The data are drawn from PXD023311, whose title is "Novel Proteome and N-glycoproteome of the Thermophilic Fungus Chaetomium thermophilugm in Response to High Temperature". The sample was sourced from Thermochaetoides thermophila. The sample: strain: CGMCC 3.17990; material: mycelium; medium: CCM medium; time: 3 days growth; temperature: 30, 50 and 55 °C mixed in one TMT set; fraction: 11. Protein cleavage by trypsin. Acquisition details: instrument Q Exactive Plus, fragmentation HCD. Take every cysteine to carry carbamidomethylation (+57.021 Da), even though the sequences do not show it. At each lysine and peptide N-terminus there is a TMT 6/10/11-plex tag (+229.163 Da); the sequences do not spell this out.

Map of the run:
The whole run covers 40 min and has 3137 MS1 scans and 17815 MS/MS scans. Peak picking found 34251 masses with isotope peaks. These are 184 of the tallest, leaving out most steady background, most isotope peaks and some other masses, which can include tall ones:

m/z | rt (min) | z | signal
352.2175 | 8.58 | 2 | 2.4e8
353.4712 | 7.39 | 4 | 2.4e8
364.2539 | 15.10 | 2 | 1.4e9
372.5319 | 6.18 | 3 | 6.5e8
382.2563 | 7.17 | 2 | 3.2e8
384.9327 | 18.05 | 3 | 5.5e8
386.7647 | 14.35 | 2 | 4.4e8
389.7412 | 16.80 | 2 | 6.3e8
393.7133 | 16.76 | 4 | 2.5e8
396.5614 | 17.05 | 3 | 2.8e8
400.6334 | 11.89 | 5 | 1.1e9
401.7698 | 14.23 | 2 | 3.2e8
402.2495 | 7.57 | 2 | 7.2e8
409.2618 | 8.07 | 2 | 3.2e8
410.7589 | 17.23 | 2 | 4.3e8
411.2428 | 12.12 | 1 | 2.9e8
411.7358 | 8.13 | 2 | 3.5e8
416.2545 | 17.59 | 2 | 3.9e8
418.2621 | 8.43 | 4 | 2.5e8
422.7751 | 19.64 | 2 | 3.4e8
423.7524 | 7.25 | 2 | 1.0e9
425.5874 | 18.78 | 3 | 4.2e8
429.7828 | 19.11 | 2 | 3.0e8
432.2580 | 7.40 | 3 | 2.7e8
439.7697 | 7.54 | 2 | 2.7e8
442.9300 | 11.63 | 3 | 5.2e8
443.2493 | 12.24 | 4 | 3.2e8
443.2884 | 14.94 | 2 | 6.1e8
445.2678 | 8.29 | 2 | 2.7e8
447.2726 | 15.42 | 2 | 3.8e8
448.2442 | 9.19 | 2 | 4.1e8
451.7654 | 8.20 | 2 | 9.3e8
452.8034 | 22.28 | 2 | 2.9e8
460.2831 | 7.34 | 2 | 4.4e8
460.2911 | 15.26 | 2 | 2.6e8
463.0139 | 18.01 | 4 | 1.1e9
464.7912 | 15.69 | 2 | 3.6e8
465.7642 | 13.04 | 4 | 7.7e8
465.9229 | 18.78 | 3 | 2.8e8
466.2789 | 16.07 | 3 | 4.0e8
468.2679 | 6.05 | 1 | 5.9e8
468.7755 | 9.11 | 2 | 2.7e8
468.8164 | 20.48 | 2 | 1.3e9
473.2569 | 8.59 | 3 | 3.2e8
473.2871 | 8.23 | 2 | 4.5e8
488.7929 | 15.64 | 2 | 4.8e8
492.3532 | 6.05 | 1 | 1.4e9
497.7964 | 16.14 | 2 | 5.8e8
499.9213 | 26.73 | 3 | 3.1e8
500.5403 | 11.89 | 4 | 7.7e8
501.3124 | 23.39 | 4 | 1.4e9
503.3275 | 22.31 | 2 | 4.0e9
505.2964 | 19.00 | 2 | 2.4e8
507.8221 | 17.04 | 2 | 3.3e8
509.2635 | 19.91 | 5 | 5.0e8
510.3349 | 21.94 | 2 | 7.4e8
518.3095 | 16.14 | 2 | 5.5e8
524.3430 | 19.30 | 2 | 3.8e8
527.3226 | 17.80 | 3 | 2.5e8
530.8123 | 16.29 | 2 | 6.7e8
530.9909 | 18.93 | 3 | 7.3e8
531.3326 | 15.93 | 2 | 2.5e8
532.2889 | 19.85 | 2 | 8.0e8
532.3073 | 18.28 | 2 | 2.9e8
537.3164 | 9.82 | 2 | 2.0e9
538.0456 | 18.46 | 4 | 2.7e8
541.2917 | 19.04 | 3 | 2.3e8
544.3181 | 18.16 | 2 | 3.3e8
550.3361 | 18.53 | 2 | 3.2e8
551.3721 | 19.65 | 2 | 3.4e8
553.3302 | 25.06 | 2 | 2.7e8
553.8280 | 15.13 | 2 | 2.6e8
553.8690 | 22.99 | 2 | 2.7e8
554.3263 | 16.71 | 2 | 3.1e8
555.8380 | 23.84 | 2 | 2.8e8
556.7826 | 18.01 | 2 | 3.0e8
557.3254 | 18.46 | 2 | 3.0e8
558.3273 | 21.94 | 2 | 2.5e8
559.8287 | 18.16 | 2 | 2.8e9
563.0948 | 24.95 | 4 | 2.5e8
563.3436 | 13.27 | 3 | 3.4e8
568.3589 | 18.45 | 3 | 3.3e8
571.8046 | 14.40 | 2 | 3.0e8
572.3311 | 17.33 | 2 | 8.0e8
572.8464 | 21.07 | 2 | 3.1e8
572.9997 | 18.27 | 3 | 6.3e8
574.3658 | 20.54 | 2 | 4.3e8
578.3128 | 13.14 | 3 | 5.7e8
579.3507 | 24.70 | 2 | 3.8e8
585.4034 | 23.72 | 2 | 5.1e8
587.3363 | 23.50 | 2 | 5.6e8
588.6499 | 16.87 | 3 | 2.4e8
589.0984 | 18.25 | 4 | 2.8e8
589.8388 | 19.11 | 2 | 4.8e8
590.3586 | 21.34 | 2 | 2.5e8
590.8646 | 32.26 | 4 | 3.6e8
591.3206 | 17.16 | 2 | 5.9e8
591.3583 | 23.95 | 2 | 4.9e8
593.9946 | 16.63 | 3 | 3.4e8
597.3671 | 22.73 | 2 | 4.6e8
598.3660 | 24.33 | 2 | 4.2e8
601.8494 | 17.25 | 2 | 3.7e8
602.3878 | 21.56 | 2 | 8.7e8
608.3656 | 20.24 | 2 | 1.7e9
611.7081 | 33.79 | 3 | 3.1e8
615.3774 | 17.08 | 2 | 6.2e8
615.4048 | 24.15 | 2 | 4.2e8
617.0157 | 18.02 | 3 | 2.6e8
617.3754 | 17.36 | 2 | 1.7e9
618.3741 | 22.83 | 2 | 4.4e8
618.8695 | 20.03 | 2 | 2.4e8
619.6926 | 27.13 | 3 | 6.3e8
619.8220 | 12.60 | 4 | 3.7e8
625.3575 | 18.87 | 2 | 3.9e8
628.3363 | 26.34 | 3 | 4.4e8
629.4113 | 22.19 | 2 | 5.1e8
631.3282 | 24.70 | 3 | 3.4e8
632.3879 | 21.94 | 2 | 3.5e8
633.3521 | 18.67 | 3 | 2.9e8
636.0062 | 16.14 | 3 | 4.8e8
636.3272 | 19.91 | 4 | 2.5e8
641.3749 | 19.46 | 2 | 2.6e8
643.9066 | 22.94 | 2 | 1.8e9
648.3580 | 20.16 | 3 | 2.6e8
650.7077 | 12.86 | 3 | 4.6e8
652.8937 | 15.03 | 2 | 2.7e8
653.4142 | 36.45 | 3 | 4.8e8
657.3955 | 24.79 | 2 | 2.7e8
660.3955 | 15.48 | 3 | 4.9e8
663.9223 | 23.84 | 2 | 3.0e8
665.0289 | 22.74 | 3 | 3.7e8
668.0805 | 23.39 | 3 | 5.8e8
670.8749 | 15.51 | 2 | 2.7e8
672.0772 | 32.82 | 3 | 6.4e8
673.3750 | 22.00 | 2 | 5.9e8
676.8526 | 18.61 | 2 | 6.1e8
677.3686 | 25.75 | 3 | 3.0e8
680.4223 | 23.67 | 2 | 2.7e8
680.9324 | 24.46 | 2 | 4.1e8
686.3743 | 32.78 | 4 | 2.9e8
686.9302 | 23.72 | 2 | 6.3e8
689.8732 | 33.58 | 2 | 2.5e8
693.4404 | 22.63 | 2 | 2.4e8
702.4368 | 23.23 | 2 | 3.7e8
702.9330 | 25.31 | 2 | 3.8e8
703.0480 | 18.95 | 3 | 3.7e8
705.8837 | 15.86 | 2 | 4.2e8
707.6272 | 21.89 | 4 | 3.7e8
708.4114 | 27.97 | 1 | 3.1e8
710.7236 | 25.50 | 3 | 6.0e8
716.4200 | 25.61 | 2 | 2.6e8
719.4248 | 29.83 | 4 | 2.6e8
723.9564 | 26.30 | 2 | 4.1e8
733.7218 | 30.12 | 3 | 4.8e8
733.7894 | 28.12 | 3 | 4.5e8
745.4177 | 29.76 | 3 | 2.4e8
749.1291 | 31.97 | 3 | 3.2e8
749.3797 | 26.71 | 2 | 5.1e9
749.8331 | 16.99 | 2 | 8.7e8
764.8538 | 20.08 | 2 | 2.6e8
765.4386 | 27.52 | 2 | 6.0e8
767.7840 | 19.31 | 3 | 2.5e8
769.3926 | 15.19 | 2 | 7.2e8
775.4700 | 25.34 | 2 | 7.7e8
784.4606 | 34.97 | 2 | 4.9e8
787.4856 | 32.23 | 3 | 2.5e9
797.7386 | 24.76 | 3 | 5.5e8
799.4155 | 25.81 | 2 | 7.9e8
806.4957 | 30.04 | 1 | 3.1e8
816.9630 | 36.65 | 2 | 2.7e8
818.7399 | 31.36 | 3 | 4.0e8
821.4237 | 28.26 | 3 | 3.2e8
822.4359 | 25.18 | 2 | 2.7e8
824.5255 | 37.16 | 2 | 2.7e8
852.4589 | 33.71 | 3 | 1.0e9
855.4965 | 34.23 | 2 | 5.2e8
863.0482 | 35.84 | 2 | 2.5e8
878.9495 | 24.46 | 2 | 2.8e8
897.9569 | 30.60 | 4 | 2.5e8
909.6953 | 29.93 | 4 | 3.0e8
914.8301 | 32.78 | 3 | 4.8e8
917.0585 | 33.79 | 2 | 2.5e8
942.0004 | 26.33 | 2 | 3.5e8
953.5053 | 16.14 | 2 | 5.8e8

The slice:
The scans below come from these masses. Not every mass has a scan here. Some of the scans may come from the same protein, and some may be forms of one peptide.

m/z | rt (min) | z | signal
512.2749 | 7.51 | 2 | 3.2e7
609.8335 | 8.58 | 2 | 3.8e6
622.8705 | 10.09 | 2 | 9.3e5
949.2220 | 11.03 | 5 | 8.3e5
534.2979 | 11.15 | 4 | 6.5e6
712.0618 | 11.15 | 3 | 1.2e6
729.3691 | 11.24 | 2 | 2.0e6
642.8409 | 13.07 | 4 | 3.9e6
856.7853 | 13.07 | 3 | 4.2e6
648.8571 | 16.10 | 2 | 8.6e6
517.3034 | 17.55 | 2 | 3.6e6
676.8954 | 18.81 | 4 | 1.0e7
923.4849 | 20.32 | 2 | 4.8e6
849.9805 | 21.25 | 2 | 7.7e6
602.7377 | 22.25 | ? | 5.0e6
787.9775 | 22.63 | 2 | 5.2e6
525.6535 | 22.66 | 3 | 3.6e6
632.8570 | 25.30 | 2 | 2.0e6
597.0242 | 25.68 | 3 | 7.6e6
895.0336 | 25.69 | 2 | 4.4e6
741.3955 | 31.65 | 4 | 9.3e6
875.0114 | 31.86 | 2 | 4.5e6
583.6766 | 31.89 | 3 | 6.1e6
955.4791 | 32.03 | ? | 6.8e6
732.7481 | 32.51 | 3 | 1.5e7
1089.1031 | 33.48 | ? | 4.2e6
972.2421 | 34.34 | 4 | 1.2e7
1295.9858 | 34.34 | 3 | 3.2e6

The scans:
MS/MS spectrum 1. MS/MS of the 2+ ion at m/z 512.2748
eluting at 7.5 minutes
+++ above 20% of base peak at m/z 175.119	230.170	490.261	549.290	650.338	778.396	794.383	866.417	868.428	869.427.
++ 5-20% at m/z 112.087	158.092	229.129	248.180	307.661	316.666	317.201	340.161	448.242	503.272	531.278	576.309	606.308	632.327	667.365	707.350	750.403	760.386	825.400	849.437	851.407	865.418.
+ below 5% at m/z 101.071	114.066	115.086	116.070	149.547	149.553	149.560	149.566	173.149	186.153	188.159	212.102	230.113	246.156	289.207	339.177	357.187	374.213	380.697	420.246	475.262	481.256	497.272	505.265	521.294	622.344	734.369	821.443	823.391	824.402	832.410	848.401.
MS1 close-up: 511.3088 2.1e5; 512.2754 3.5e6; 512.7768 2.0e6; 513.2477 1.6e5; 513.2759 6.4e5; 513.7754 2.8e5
Peptide call: SMTTQAR
Reliability: 99%
Next best: none close
Fragment ions:
- 101.071: imm(Q)
- 112.087: imm(R-NH3)
- 158.092: y1-NH3
- 175.119: y1
- 212.102: internal TQ-H2O
- 229.129: y2-NH3
- 230.113: internal TQ
- 230.170: intact tag
- 246.156: y2
- 289.207: a1
- 317.201: b1
- 357.187: y3-NH3
- 374.213: y3
- 420.246: a2
- 448.242: b2
- 475.262: y4
- 503.272: p-H2O++
- 521.294: a3
- 531.278: b3-H2O
- 549.290: b3
- 576.309: y5
- 622.344: a4
- 632.327: b4-H2O
- 650.338: b4
- 707.350: y6
- 750.403: a5
- 760.386: b5-H2O
- 778.396: b5
- 821.443: a6
- 832.410: b6-NH3
- 849.437: b6

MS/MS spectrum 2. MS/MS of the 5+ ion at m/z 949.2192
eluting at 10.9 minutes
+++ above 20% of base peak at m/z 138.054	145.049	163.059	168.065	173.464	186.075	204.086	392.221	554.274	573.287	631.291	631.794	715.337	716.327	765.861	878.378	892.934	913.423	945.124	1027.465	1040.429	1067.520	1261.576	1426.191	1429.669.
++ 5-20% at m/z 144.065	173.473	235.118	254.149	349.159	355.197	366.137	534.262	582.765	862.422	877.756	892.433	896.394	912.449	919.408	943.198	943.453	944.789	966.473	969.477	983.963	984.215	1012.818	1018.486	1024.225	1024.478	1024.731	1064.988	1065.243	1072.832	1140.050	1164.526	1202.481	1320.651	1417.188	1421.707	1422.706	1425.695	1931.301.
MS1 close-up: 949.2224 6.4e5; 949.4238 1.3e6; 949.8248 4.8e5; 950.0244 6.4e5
Peptide call: GNFTNTPGVTPAPHNPQDHFNR with an N-glycan of about 2093 Da, composition not settled, taking the precursor as the M+2 isotope peak
Reliability: 90%
Next best: none close
Fragment ions:
- 138.054: oxonium HexNAc fragment
- 144.065: oxonium HexNAc fragment
- 168.065: oxonium HexNAc-2H2O
- 186.075: oxonium HexNAc-H2O
- 204.086: oxonium HexNAc
- 254.149: internal PGV
- 349.159: internal PHN
- 355.197: internal TPGV
- 366.137: oxonium HexHexNAc
- 573.287: y4
- 582.765: y9++
- 631.291: y10++
- 631.794: y10++ isotope
- 715.337: y12++
- 765.861: y13++
- 892.433: y16++
- 892.934: y16++ isotope
- 896.394: y7-NH3
- 913.423: y7
- 1018.486: Y2+++
- 1027.465: y8
- 1164.526: y9
- 1261.576: y10
- 1425.695: Y1++
- 1426.191: Y1++ isotope
- 1429.669: y12

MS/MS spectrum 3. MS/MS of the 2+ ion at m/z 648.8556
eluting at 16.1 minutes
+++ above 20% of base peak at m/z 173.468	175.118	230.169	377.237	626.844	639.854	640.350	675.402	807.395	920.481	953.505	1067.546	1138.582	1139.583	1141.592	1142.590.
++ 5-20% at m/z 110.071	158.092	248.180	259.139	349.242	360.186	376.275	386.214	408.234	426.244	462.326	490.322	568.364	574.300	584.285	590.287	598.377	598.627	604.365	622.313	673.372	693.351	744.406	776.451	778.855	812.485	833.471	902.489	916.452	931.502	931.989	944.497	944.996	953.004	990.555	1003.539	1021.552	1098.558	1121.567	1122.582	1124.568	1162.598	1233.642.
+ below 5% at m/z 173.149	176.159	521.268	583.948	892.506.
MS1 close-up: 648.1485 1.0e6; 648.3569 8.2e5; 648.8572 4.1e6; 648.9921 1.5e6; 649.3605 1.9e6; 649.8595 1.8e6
Peptide call: FINATGSTTR
Reliability: 99%
Next best: none close
Fragment ions:
- 158.092: y1-NH3
- 175.118: y1
- 230.169: intact tag
- 259.139: y2-NH3
- 349.242: a1
- 360.186: y3-NH3
- 377.237: b1
- 462.326: a2
- 490.322: b2
- 521.268: y5
- 604.365: b3
- 622.313: y6
- 639.854: p-H2O++
- 640.350: p-NH3++
- 675.402: b4
- 693.351: y7
- 776.451: b5
- 807.395: y8
- 833.471: b6
- 902.489: b7-H2O
- 920.481: y9
- 1003.539: b8-H2O
- 1021.552: b8

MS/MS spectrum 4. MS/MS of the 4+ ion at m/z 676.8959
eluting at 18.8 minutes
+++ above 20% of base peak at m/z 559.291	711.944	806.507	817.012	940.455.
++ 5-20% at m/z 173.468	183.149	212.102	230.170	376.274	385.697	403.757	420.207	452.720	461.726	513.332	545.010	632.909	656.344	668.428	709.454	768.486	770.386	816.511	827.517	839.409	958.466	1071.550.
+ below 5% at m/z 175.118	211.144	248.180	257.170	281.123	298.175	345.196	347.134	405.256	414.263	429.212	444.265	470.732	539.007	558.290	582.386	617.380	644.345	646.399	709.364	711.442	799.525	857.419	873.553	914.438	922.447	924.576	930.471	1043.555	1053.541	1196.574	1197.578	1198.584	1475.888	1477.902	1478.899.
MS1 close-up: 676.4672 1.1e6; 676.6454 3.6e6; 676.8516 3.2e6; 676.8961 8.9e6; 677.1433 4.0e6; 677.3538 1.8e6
Peptide call: DVDPNSTLPLSATKPPVHK as its M+1 isotope
Reliability: 99%
Next best: none close
Fragment ions:
- 183.149: internal LP-CO
- 211.144: internal LP
- 212.102: internal PN
- 230.170: intact tag
- 257.170: y2++
- 298.175: internal PLS
- 345.196: b1
- 376.274: y1
- 403.757: y5++
- 444.265: b2
- 513.332: y2
- 545.010: y11+++
- 559.291: b3
- 582.386: y6++
- 617.380: internal SATK
- 632.909: y7++
- 656.344: b4
- 668.428: y8++
- 709.454: y4
- 711.944: y9++
- 768.486: y10++
- 770.386: b5
- 806.507: y5
- 817.012: y11++
- 827.517: internal PLSATK
- 839.409: b6-H2O
- 857.419: b6
- 873.553: y12++
- 930.471: a7
- 940.455: b7-H2O
- 958.466: b7
- 1043.555: a8
- 1053.541: b8-H2O
- 1071.550: b8

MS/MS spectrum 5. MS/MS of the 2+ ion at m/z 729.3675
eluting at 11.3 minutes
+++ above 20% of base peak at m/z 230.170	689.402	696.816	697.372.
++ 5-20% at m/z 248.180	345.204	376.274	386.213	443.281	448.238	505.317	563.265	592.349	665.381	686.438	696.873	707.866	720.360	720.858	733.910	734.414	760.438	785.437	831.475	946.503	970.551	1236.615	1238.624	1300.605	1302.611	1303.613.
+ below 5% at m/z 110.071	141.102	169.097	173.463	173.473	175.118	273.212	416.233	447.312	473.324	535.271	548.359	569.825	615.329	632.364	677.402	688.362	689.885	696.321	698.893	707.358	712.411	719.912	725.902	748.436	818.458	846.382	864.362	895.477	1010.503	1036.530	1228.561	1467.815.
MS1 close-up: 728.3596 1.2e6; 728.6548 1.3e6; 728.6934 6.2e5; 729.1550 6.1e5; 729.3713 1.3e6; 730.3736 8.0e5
Peptide call: no confident match

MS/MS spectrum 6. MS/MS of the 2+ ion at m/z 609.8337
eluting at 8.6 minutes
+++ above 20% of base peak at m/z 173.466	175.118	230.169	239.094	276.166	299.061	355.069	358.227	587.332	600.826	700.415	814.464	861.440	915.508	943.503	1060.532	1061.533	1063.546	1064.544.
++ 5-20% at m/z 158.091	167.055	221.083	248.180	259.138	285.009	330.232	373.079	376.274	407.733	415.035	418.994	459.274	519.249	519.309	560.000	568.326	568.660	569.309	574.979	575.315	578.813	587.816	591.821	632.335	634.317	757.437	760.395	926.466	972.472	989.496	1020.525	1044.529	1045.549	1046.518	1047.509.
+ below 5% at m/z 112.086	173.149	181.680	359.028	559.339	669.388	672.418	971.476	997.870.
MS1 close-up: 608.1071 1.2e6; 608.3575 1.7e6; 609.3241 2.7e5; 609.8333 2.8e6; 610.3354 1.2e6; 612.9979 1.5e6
Peptide call: QTQLGGETR
Reliability: 99%
Next best: none close
Fragment ions:
- 112.086: imm(R-NH3)
- 158.091: y1-NH3
- 175.118: y1
- 230.169: intact tag
- 259.138: y2-NH3
- 276.166: y2
- 330.232: a1
- 358.227: b1
- 459.274: b2
- 519.249: y5
- 559.339: a3
- 587.332: b3
- 600.826: p-H2O++
- 632.335: y6
- 672.418: a4
- 700.415: b4
- 757.437: b5
- 760.395: y7
- 814.464: b6
- 861.440: y8
- 915.508: a7
- 926.466: b7-NH3
- 943.503: b7

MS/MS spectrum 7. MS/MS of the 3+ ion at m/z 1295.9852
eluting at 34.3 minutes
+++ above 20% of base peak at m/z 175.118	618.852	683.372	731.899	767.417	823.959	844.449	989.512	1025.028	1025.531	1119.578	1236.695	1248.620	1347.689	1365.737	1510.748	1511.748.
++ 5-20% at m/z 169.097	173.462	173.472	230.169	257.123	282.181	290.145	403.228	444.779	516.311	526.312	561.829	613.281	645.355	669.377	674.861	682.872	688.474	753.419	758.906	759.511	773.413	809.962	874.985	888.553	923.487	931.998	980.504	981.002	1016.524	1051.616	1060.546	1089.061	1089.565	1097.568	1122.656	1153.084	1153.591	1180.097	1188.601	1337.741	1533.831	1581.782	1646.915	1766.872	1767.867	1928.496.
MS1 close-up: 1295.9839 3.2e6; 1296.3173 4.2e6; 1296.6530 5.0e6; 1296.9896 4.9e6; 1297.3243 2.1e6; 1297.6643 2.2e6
Peptide call: TKAEYANEPAITDDAAGQAYVEQFAQEILDR
Reliability: 99%
Next best: none close
Fragment ions:
- 169.097: internal PA
- 175.118: y1
- 230.169: intact tag
- 257.123: internal AGQ
- 282.181: internal PAI
- 290.145: y2
- 403.228: y3
- 444.779: b4++
- 516.311: y4
- 526.312: b5++
- 561.829: b6++
- 613.281: internal PAITDD
- 618.852: b7++
- 645.355: y5
- 674.861: b8-NH3++
- 683.372: b8++
- 688.474: b2
- 731.899: b9++
- 758.906: b10-NH3++
- 759.511: b3
- 767.417: b10++
- 773.413: y6
- 823.959: b11++
- 844.449: y7
- 888.553: b4
- 923.487: b13-NH3++
- 931.998: b13++
- 980.504: b14-H2O++
- 981.002: b14-NH3++
- 989.512: b14++
- 1025.028: b15++
- 1025.531: b15++ isotope
- 1051.616: b5
- 1060.546: b16++
- 1089.061: b17++
- 1089.565: b17++ isotope
- 1119.578: y9
- 1122.656: b6
- 1153.084: b18++
- 1153.591: b18++ isotope
- 1180.097: b19-NH3++
- 1188.601: b19++
- 1236.695: b7
- 1248.620: y10
- 1337.741: a8
- 1347.689: y11
- 1365.737: b8
- 1510.748: y12
- 1511.748: y12 isotope
- 1533.831: b10
- 1581.782: y13
- 1646.915: b11
- 1766.872: y15
- 1767.867: y15 isotope

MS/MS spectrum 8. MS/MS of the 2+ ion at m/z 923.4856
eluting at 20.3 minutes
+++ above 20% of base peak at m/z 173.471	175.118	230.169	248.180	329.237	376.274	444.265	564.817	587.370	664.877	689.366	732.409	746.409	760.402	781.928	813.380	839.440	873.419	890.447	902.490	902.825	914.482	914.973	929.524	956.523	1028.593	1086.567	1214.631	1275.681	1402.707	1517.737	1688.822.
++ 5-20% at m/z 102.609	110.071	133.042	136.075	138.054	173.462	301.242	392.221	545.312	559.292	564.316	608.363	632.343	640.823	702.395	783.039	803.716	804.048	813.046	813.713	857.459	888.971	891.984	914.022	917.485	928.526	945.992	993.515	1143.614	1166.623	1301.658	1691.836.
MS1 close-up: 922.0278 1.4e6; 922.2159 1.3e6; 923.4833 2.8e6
Peptide call: VDTSGAPVPFSGVNNR
Reliability: 99%
Next best: none close
Fragment ions:
- 175.118: y1
- 230.169: intact tag
- 301.242: a1
- 329.237: b1
- 444.265: b2
- 545.312: b3
- 559.292: y5
- 632.343: b4
- 689.366: b5
- 732.409: a6
- 760.402: b6
- 839.440: b7-H2O
- 857.459: b7
- 873.419: y8-NH3
- 890.447: y8
- 914.482: p-H2O++
- 914.973: p-NH3++
- 928.526: a8
- 956.523: b8
- 1086.567: y10
- 1214.631: y12
- 1301.658: y13
- 1402.707: y14
- 1517.737: y15

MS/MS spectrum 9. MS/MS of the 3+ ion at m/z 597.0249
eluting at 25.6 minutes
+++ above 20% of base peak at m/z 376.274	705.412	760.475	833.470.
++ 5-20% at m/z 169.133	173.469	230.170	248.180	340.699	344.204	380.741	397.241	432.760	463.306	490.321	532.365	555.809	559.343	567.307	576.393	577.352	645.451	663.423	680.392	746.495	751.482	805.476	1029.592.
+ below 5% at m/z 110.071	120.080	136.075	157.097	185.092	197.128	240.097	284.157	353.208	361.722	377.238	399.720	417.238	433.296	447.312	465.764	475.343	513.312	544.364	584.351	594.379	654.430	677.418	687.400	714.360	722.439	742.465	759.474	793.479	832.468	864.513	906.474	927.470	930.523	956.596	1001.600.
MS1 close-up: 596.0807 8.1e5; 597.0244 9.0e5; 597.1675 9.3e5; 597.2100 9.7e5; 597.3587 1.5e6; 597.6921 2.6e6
Peptide call: FLSQQPVPSLSK
Reliability: 99%
Next best: none close
Fragment ions:
- 120.080: imm(F)
- 157.097: internal PS-CO
- 169.133: internal PV-CO
- 185.092: internal PS
- 197.128: internal PV
- 230.170: intact tag
- 376.274: y1
- 377.238: b1
- 380.741: y5++
- 397.241: internal VPSL
- 463.306: y2
- 490.321: b2
- 559.343: b3-H2O
- 576.393: y3
- 577.352: b3
- 663.423: y4
- 677.418: a4
- 687.400: b4-H2O
- 705.412: b4
- 742.465: y5-H2O
- 760.475: y5
- 805.476: a5
- 833.470: b5
- 930.523: b6
- 956.596: y7
- 1001.600: a7
- 1029.592: b7

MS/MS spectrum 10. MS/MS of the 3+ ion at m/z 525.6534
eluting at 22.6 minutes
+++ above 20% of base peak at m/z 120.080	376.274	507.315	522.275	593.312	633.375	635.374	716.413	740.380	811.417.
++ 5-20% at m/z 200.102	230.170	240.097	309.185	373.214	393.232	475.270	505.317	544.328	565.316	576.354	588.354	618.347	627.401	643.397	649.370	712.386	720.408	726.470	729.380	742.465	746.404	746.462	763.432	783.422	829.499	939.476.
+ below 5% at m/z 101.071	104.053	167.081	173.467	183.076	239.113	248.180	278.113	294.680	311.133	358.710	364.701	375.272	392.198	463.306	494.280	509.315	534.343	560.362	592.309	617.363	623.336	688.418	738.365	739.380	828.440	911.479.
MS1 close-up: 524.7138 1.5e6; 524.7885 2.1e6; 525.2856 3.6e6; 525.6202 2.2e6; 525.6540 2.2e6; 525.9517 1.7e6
Peptide call: IFEPILGEAK
Reliability: 50%
Next best: none close
Fragment ions:
- 120.080: imm(F)
- 230.170: intact tag
- 376.274: y1
- 576.354: y3
- 633.375: y4
- 688.418: a4
- 716.413: b4
- 746.462: y5
- 829.499: b5
Probable co-eluting peptide: YEAFAQQMK (3+), giving y2 507.315, b2 522.275, b3 593.312, y3 635.374, b4 740.380, y4 763.432, b5 811.417, b6 939.476

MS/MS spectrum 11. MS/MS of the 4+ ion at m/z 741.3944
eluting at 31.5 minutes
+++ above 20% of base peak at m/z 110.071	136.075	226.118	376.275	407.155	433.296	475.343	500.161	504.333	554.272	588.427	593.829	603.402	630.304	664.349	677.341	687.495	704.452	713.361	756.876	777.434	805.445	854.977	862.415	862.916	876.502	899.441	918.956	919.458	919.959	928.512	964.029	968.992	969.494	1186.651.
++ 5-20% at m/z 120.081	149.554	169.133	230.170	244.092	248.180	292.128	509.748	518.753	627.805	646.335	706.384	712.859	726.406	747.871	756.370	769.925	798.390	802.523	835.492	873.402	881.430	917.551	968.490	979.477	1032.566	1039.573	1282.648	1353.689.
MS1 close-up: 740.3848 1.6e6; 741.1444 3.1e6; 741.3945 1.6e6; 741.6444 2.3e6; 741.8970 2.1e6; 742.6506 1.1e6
Peptide call: none found

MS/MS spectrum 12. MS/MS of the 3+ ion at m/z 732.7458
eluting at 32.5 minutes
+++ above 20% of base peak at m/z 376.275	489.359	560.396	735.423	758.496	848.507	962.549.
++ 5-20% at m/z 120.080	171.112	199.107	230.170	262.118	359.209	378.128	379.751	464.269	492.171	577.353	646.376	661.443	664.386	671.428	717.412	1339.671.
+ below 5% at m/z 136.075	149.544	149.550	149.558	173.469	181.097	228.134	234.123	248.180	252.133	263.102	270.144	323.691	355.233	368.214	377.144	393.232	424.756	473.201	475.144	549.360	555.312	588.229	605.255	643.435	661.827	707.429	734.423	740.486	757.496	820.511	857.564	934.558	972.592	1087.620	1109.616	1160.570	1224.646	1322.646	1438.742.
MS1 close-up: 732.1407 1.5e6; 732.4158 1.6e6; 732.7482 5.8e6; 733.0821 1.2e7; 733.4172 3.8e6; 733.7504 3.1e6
Peptide call: YAISALNFDDVPTAIK
Reliability: 99%
Next best: none close
Fragment ions:
- 120.080: imm(F)
- 136.075: imm(Y)
- 171.112: internal PT-CO
- 181.097: internal PT-H2O
- 199.107: internal PT
- 228.134: internal LN
- 230.170: intact tag
- 234.123: internal NF-CO
- 252.133: internal PTA-H2O
- 262.118: internal NF
- 263.102: internal FD
- 270.144: internal PTA
- 376.275: y1
- 377.144: internal NFD
- 378.128: internal FDD
- 379.751: y5++
- 393.232: b1
- 464.269: b2
- 489.359: y2
- 492.171: internal NFDD
- 549.360: a3
- 560.396: y3
- 577.353: b3
- 643.435: y4-H2O
- 646.376: b4-H2O
- 661.443: y4
- 664.386: b4
- 707.429: a5
- 717.412: b5-H2O
- 735.423: b5
- 740.486: y5-H2O
- 758.496: y5
- 820.511: a6
- 848.507: b6
- 857.564: y6
- 934.558: a7
- 962.549: b7
- 972.592: y7
- 1087.620: y8
- 1109.616: b8
- 1224.646: b9
- 1322.646: b10-NH3
- 1339.671: b10
- 1438.742: b11

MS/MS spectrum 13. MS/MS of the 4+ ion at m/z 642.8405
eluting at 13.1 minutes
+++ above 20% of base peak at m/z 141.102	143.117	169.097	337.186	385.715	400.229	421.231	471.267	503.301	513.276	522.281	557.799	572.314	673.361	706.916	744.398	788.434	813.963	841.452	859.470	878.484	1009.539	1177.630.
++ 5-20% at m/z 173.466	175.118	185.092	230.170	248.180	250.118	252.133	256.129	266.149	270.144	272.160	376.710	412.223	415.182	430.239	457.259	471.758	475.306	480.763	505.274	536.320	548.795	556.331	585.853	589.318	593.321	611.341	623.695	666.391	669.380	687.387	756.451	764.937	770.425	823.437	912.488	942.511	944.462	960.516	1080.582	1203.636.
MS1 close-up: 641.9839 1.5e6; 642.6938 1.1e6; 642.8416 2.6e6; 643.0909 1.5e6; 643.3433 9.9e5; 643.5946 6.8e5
Peptide call: SSVPSTATTAASTPAPAPATTAPAGR
Reliability: 99%
Next best: none close
Fragment ions:
- 141.102: internal PA-CO
- 169.097: internal PA
- 175.118: y1
- 185.092: internal PS
- 230.170: intact tag
- 252.133: internal TPA-H2O
- 266.149: internal PAP
- 270.144: internal TPA
- 337.186: y7++
- 400.229: y4
- 412.223: y9-H2O++
- 421.231: y9++
- 471.267: y5
- 475.306: a3
- 503.301: b3
- 505.274: y11++
- 572.314: y6
- 589.318: y13++
- 669.380: b5-H2O
- 673.361: y7
- 687.387: b5
- 744.398: y8
- 770.425: b6-H2O
- 788.434: b6
- 823.437: y9-H2O
- 841.452: y9
- 859.470: b7
- 912.488: y10
- 942.511: b8-H2O
- 960.516: b8
- 1009.539: y11
- 1080.582: y12
- 1177.630: y13
- 1203.636: b11

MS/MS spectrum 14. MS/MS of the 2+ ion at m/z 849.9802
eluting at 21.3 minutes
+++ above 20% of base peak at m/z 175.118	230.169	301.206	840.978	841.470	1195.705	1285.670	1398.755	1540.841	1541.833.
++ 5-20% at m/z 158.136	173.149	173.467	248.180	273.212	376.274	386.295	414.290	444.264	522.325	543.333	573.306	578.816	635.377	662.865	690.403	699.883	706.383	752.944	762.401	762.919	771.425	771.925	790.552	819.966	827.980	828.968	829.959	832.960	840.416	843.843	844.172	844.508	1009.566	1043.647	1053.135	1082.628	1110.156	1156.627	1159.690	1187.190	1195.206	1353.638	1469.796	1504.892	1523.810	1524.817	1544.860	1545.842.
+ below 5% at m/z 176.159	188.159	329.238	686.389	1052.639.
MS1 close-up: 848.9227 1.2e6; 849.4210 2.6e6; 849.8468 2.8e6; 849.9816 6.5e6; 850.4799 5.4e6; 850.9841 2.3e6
Peptide call: AIEPVQTLGVEGTR
Reliability: 40%
Next best: none close
Fragment ions:
- 175.118: y1
- 230.169: intact tag
- 273.212: a1
- 301.206: b1
- 386.295: a2
- 414.290: b2
- 543.333: b3
- 578.816: y11++
- 699.883: y13++
- 840.978: p-H2O++
- 841.470: p-NH3++
- 1156.627: y11
- 1285.670: y12
- 1398.755: y13

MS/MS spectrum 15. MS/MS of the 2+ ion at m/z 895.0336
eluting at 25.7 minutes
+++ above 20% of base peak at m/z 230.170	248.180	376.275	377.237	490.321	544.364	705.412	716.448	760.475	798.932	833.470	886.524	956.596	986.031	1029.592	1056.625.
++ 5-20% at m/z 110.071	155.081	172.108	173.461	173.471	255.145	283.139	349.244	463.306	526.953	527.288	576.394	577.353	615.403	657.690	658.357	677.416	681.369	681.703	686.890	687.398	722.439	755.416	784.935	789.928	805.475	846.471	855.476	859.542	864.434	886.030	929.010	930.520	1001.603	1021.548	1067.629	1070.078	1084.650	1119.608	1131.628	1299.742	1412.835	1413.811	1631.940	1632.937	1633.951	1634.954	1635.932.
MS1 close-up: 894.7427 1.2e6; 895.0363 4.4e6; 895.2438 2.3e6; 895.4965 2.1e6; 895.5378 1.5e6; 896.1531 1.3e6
The same neutral mass as scan 9, at another charge and at about the same time. The peaks in common include scan 9's b5, b6, b7, y1, y2, y3, y5 and y7.
Peptide call: FLSQQPVPSLSK
Reliability: 99%
Next best: none close
Fragment ions:
- 230.170: intact tag
- 349.244: a1
- 376.275: y1
- 377.237: b1
- 463.306: y2
- 490.321: b2
- 576.394: y3
- 577.353: b3
- 677.416: a4
- 687.398: b4-H2O
- 705.412: b4
- 760.475: y5
- 805.475: a5
- 833.470: b5
- 859.542: y6
- 886.030: p-H2O++
- 886.524: p-NH3++
- 930.520: b6
- 956.596: y7
- 1029.592: b7
- 1067.629: y8-NH3
- 1084.650: y8
- 1299.742: y10
- 1412.835: y11

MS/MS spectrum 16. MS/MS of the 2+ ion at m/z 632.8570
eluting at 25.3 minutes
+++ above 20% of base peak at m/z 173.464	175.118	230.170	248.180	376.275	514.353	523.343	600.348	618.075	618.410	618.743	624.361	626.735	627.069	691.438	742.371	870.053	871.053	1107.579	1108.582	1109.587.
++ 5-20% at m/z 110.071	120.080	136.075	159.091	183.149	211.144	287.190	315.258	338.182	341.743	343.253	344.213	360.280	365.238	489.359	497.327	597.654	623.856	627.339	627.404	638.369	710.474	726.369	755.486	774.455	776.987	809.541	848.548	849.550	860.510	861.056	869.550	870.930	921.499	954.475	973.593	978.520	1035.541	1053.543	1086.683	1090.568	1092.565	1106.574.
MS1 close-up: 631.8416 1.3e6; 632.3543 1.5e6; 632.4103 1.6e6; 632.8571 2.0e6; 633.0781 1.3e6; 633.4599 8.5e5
Peptide call: GGPWDFK
Reliability: 98%
Next best: none close
Fragment ions:
- 120.080: imm(F)
- 159.091: imm(W)
- 230.170: intact tag
- 287.190: b1
- 344.213: b2
- 376.275: y1
- 523.343: y2
- 623.856: p-H2O++
- 627.339: b4
- 638.369: y3
- 742.371: b5
- 921.499: y5
- 978.520: y6

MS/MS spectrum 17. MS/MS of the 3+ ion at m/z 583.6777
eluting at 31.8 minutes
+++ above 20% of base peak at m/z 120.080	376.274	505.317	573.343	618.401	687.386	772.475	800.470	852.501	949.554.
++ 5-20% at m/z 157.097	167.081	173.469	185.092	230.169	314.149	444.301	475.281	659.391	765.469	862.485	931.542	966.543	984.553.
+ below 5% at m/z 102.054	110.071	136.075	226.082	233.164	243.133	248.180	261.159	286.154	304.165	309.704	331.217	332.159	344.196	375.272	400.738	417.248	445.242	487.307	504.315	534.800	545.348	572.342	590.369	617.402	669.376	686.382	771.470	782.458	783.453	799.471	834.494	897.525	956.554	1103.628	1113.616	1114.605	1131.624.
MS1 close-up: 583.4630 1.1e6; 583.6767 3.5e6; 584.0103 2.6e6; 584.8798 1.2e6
Peptide call: TLENLPSFLEK
Reliability: 99%
Next best: none close
Fragment ions:
- 102.054: imm(E)
- 120.080: imm(F)
- 157.097: internal PS-CO
- 167.081: internal PS-H2O
- 185.092: internal PS
- 230.169: intact tag
- 233.164: internal FL-CO
- 243.133: internal LE
- 261.159: internal FL
- 309.704: y3++
- 314.149: internal PSF-H2O
- 331.217: b1
- 332.159: internal PSF
- 376.274: y1
- 444.301: b2
- 445.242: internal LPSF
- 475.281: y6++
- 487.307: y2-H2O
- 505.317: y2
- 545.348: a3
- 573.343: b3
- 618.401: y3
- 659.391: a4
- 669.376: b4-H2O
- 687.386: b4
- 765.469: y4
- 772.475: a5
- 782.458: b5-H2O
- 800.470: b5
- 834.494: y5-H2O
- 852.501: y5
- 897.525: b6
- 931.542: y6-H2O
- 949.554: y6
- 956.554: a7
- 966.543: b7-H2O
- 984.553: b7
- 1103.628: a8
- 1113.616: b8-H2O
- 1114.605: b8-NH3
- 1131.624: b8

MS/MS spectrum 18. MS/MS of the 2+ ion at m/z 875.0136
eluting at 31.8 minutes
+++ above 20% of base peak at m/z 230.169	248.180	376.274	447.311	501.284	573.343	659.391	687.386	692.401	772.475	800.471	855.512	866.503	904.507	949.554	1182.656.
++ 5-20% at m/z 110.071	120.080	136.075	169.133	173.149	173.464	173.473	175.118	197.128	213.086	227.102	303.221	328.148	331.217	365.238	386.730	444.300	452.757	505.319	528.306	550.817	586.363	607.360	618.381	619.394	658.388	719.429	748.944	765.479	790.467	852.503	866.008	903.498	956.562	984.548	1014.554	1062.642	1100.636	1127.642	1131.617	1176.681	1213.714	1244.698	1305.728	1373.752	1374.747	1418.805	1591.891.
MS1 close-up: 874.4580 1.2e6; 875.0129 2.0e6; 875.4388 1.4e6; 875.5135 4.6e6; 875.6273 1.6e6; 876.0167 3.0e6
Same neutral mass as scan 17, in a different charge state and at about the same time. The peaks in common include that scan's b5, b7, b8, y1, y2, y4, y5 and y6.
Peptide call: TLENLPSFLEK
Reliability: 99%
Next best: none close
Fragment ions:
- 120.080: imm(F)
- 230.169: intact tag
- 303.221: a1
- 331.217: b1
- 376.274: y1
- 444.300: b2
- 505.319: y2
- 573.343: b3
- 659.391: a4
- 687.386: b4
- 765.479: y4
- 772.475: a5
- 800.471: b5
- 852.503: y5
- 866.008: p-H2O++
- 866.503: p-NH3++
- 949.554: y6
- 956.562: a7
- 984.548: b7
- 1062.642: y7
- 1131.617: b8
- 1176.681: y8
- 1244.698: b9
- 1305.728: y9
- 1373.752: b10
- 1374.747: b10 isotope
- 1418.805: y10

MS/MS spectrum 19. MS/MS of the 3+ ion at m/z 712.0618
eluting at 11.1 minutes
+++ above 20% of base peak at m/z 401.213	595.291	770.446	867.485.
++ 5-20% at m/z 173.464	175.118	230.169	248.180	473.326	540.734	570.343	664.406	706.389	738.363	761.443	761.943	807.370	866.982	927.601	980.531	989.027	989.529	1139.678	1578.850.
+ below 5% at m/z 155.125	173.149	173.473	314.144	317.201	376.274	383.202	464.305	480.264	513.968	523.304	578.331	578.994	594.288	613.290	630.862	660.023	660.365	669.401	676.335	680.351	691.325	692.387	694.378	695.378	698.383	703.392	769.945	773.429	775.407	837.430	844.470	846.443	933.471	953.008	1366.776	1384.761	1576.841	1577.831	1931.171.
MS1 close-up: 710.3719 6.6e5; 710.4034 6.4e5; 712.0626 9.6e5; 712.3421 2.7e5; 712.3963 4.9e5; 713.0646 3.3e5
Peptide call: SYDPDKKPDPER
Reliability: 99%
Next best: none close
Fragment ions:
- 175.118: y1
- 230.169: intact tag
- 317.201: b1
- 383.202: y3-H2O
- 401.213: y3
- 480.264: b2
- 513.968: y9+++
- 570.343: internal PDK
- 595.291: b3
- 613.290: y5
- 664.406: y7++
- 706.389: p-NH3+++
- 761.443: b7++
- 761.943: b7++ isotope
- 770.446: y9++
- 807.370: b5
- 867.485: b9++
- 927.601: internal PDKK
- 980.531: b11++
- 1139.678: internal PDKKPD

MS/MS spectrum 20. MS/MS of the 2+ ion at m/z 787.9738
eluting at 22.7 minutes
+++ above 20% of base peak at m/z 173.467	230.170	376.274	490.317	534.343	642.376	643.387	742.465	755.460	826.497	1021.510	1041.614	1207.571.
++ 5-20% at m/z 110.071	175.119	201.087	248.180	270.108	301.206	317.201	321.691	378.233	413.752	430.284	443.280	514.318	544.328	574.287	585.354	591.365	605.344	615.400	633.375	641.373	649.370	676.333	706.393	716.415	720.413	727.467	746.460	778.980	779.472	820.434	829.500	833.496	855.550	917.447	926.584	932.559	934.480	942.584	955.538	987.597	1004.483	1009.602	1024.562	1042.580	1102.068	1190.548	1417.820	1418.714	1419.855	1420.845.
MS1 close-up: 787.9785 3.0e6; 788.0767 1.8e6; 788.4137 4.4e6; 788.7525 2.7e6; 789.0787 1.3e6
Peptide call: IFEPILGEAK
Reliability: 40%
Next best: none close
Fragment ions:
- 230.170: intact tag
- 376.274: y1
- 490.317: b2
- 591.365: a3
- 633.375: y4
- 716.415: b4
- 746.460: y5
- 778.980: p-H2O++
- 779.472: p-NH3++
- 829.500: b5
- 942.584: b6

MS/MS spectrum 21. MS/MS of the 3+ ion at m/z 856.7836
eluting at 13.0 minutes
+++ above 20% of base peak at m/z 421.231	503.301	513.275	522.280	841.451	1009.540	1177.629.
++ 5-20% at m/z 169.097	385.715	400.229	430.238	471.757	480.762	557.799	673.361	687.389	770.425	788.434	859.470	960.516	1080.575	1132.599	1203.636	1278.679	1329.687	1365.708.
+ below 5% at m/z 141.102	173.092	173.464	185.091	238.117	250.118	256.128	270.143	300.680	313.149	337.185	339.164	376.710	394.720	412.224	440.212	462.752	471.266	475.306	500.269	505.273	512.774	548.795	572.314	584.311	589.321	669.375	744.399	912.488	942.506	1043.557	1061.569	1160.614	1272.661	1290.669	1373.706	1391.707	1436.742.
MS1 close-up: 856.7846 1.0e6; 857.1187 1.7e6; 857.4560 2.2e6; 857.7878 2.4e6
The same neutral mass as scan 13, at another charge and at about the same time. The peaks in common include scan 13's y9, y9++, y10, y11, y11++, y12, y13 and y13++.
Peptide call: SSVPSTATTAASTPAPAPATTAPAGR
Reliability: 99%
Next best: none close
Fragment ions:
- 141.102: internal PA-CO
- 169.097: internal PA
- 173.092: internal TA
- 185.091: internal PS
- 270.143: internal TPA
- 337.185: y7++
- 400.229: y4
- 412.224: y9-H2O++
- 421.231: y9++
- 471.266: y5
- 475.306: a3
- 503.301: b3
- 505.273: y11++
- 572.314: y6
- 589.321: y13++
- 669.375: b5-H2O
- 673.361: y7
- 687.389: b5
- 744.399: y8
- 770.425: b6-H2O
- 788.434: b6
- 841.451: y9
- 859.470: b7
- 912.488: y10
- 942.506: b8-H2O
- 960.516: b8
- 1009.540: y11
- 1043.557: b9-H2O
- 1061.569: b9
- 1080.575: y12
- 1132.599: b10
- 1177.629: y13
- 1203.636: b11
- 1272.661: b12-H2O
- 1278.679: y14
- 1290.669: b12
- 1365.708: y15
- 1373.706: b13-H2O
- 1391.707: b13
- 1436.742: y16

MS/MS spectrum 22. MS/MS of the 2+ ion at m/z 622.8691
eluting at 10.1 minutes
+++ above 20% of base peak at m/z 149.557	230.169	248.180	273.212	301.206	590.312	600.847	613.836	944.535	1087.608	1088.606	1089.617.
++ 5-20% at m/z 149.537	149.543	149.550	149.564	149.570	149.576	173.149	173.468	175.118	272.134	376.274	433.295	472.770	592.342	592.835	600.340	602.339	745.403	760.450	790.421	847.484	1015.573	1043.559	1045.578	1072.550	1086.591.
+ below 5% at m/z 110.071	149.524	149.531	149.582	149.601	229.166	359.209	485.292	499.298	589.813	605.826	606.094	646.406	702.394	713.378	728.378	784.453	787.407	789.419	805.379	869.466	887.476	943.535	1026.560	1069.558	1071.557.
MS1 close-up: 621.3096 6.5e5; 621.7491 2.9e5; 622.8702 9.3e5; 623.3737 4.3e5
Peptide call: APSGGGGVGK
Reliability: 99%
Next best: none close
Fragment ions:
- 230.169: intact tag
- 273.212: a1
- 301.206: b1
- 376.274: y1
- 433.295: y2
- 472.770: y9++
- 485.292: b3
- 646.406: y5
- 713.378: b7
- 760.450: y7
- 847.484: y8
- 869.466: b9
- 944.535: y9

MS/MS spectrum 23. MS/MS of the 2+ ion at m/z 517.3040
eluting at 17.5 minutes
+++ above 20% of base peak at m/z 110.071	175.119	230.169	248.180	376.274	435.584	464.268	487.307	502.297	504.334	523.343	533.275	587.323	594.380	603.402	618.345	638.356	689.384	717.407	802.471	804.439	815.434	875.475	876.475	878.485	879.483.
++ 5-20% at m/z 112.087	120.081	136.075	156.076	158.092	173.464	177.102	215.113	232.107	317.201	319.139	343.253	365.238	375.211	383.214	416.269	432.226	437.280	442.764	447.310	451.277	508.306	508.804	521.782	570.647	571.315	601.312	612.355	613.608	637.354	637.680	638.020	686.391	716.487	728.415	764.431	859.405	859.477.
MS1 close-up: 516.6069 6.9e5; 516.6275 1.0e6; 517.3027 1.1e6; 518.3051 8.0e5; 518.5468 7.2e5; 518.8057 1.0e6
Peptide call: SVAMALGR
Reliability: 99%
Next best: none close
Fragment ions:
- 112.087: imm(R-NH3)
- 158.092: y1-NH3
- 175.119: y1
- 215.113: y2-NH3
- 230.169: intact tag
- 317.201: b1
- 416.269: b2
- 487.307: b3
- 601.312: y6-NH3
- 618.345: b4
- 689.384: b5
- 717.407: y7
- 802.471: b6

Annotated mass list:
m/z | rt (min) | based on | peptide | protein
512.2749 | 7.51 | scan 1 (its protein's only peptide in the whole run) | SMTTQAR | Mitochondrial import inner membrane translocase subunit (G0SFI0) (rests on one peptide)
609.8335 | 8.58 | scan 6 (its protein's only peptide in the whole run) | QTQLGGETR | Uncharacterized protein (G0SBT7) (rests on one peptide)
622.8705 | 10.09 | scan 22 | APSGGGGVGK | Signal recognition particle subunit SRP72 (G0S7U1)
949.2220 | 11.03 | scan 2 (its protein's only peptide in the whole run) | GNFTNTPGVTPAPHNPQDHFNR with an N-glycan of about 2093 Da, composition not settled, taking the precursor as the M+2 isotope peak | Uncharacterized protein (G0SEK2) (rests on one peptide)
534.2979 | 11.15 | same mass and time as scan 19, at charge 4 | SYDPDKKPDPER | Signal recognition particle subunit SRP72 (G0S7U1)
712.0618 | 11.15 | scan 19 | SYDPDKKPDPER | Signal recognition particle subunit SRP72 (G0S7U1)
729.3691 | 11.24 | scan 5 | no label | -
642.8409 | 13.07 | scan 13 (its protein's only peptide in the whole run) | SSVPSTATTAASTPAPAPATTAPAGR | Uncharacterized protein (G0S0F5) (rests on one peptide)
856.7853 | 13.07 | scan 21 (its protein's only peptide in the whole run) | SSVPSTATTAASTPAPAPATTAPAGR | Uncharacterized protein (G0S0F5) (rests on one peptide)
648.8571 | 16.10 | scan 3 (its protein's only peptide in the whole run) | FINATGSTTR | D-lactate dehydrogenase (cytochrome) (G0SHU4) (rests on one peptide)
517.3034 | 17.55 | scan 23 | SVAMALGR | Lon protease homolog 2, peroxisomal (G0S5R7)
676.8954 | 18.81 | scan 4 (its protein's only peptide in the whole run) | DVDPNSTLPLSATKPPVHK as its M+1 isotope | D-lactate dehydrogenase (cytochrome) (G0SHU4) (rests on one peptide)
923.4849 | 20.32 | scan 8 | VDTSGAPVPFSGVNNR | Lon protease homolog 2, peroxisomal (G0S5R7)
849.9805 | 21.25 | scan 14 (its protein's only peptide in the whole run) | AIEPVQTLGVEGTR (only a guess) | beta-galactosidase (G0SA23), if the peptide is right (rests on one peptide)
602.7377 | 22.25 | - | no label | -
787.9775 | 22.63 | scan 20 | IFEPILGEAK (only a guess) | DNA polymerase (G0S7T5), if the peptide is right
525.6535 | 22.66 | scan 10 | IFEPILGEAK (only a guess) | DNA polymerase (G0S7T5), if the peptide is right
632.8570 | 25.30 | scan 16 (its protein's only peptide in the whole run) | GGPWDFK | Uncharacterized protein (G0RYH6) (rests on one peptide)
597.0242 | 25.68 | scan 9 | FLSQQPVPSLSK | Signal recognition particle subunit SRP72 (G0S7U1)
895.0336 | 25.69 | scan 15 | FLSQQPVPSLSK | Signal recognition particle subunit SRP72 (G0S7U1)
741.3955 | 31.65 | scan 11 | no label | -
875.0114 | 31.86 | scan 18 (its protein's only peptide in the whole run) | TLENLPSFLEK | CSM1 (rests on one peptide)
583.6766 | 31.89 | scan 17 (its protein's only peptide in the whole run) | TLENLPSFLEK | CSM1 (rests on one peptide)
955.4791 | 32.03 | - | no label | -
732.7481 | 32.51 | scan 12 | YAISALNFDDVPTAIK | Uncharacterized protein (G0SC19)
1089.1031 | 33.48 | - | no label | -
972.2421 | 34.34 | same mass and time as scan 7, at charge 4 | TKAEYANEPAITDDAAGQAYVEQFAQEILDR | Uncharacterized protein (G0SC19)
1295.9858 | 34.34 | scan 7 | TKAEYANEPAITDDAAGQAYVEQFAQEILDR | Uncharacterized protein (G0SC19)

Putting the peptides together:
- Scans 3 and 4: 2 peptides of D-lactate dehydrogenase (cytochrome) (CTHT_0073400, G0SHU4, Chaetomium thermophilum). These scans cover residues 117-135 and 400-409 of its 611 residues.
- Scans 7 and 12: 2 peptides of Uncharacterized protein (CTHT_0055590, G0SC19, Chaetomium thermophilum). These scans cover residues 72-102 and 372-387 of its 399 residues.
- Scans 8 and 23: 2 peptides of Lon protease homolog 2, peroxisomal (CTHT_0033370, G0S5R7, Chaetomium thermophilum). These scans cover residues 307-322 and 520-527 of its 954 residues.
- Scans 9, 15, 19 and 22: 3 peptides of Signal recognition particle subunit SRP72 (CTHT_0028810, G0S7U1, Chaetomium thermophilum). These scans cover residues 336-347, 601-612 and 666-675 of its 682 residues.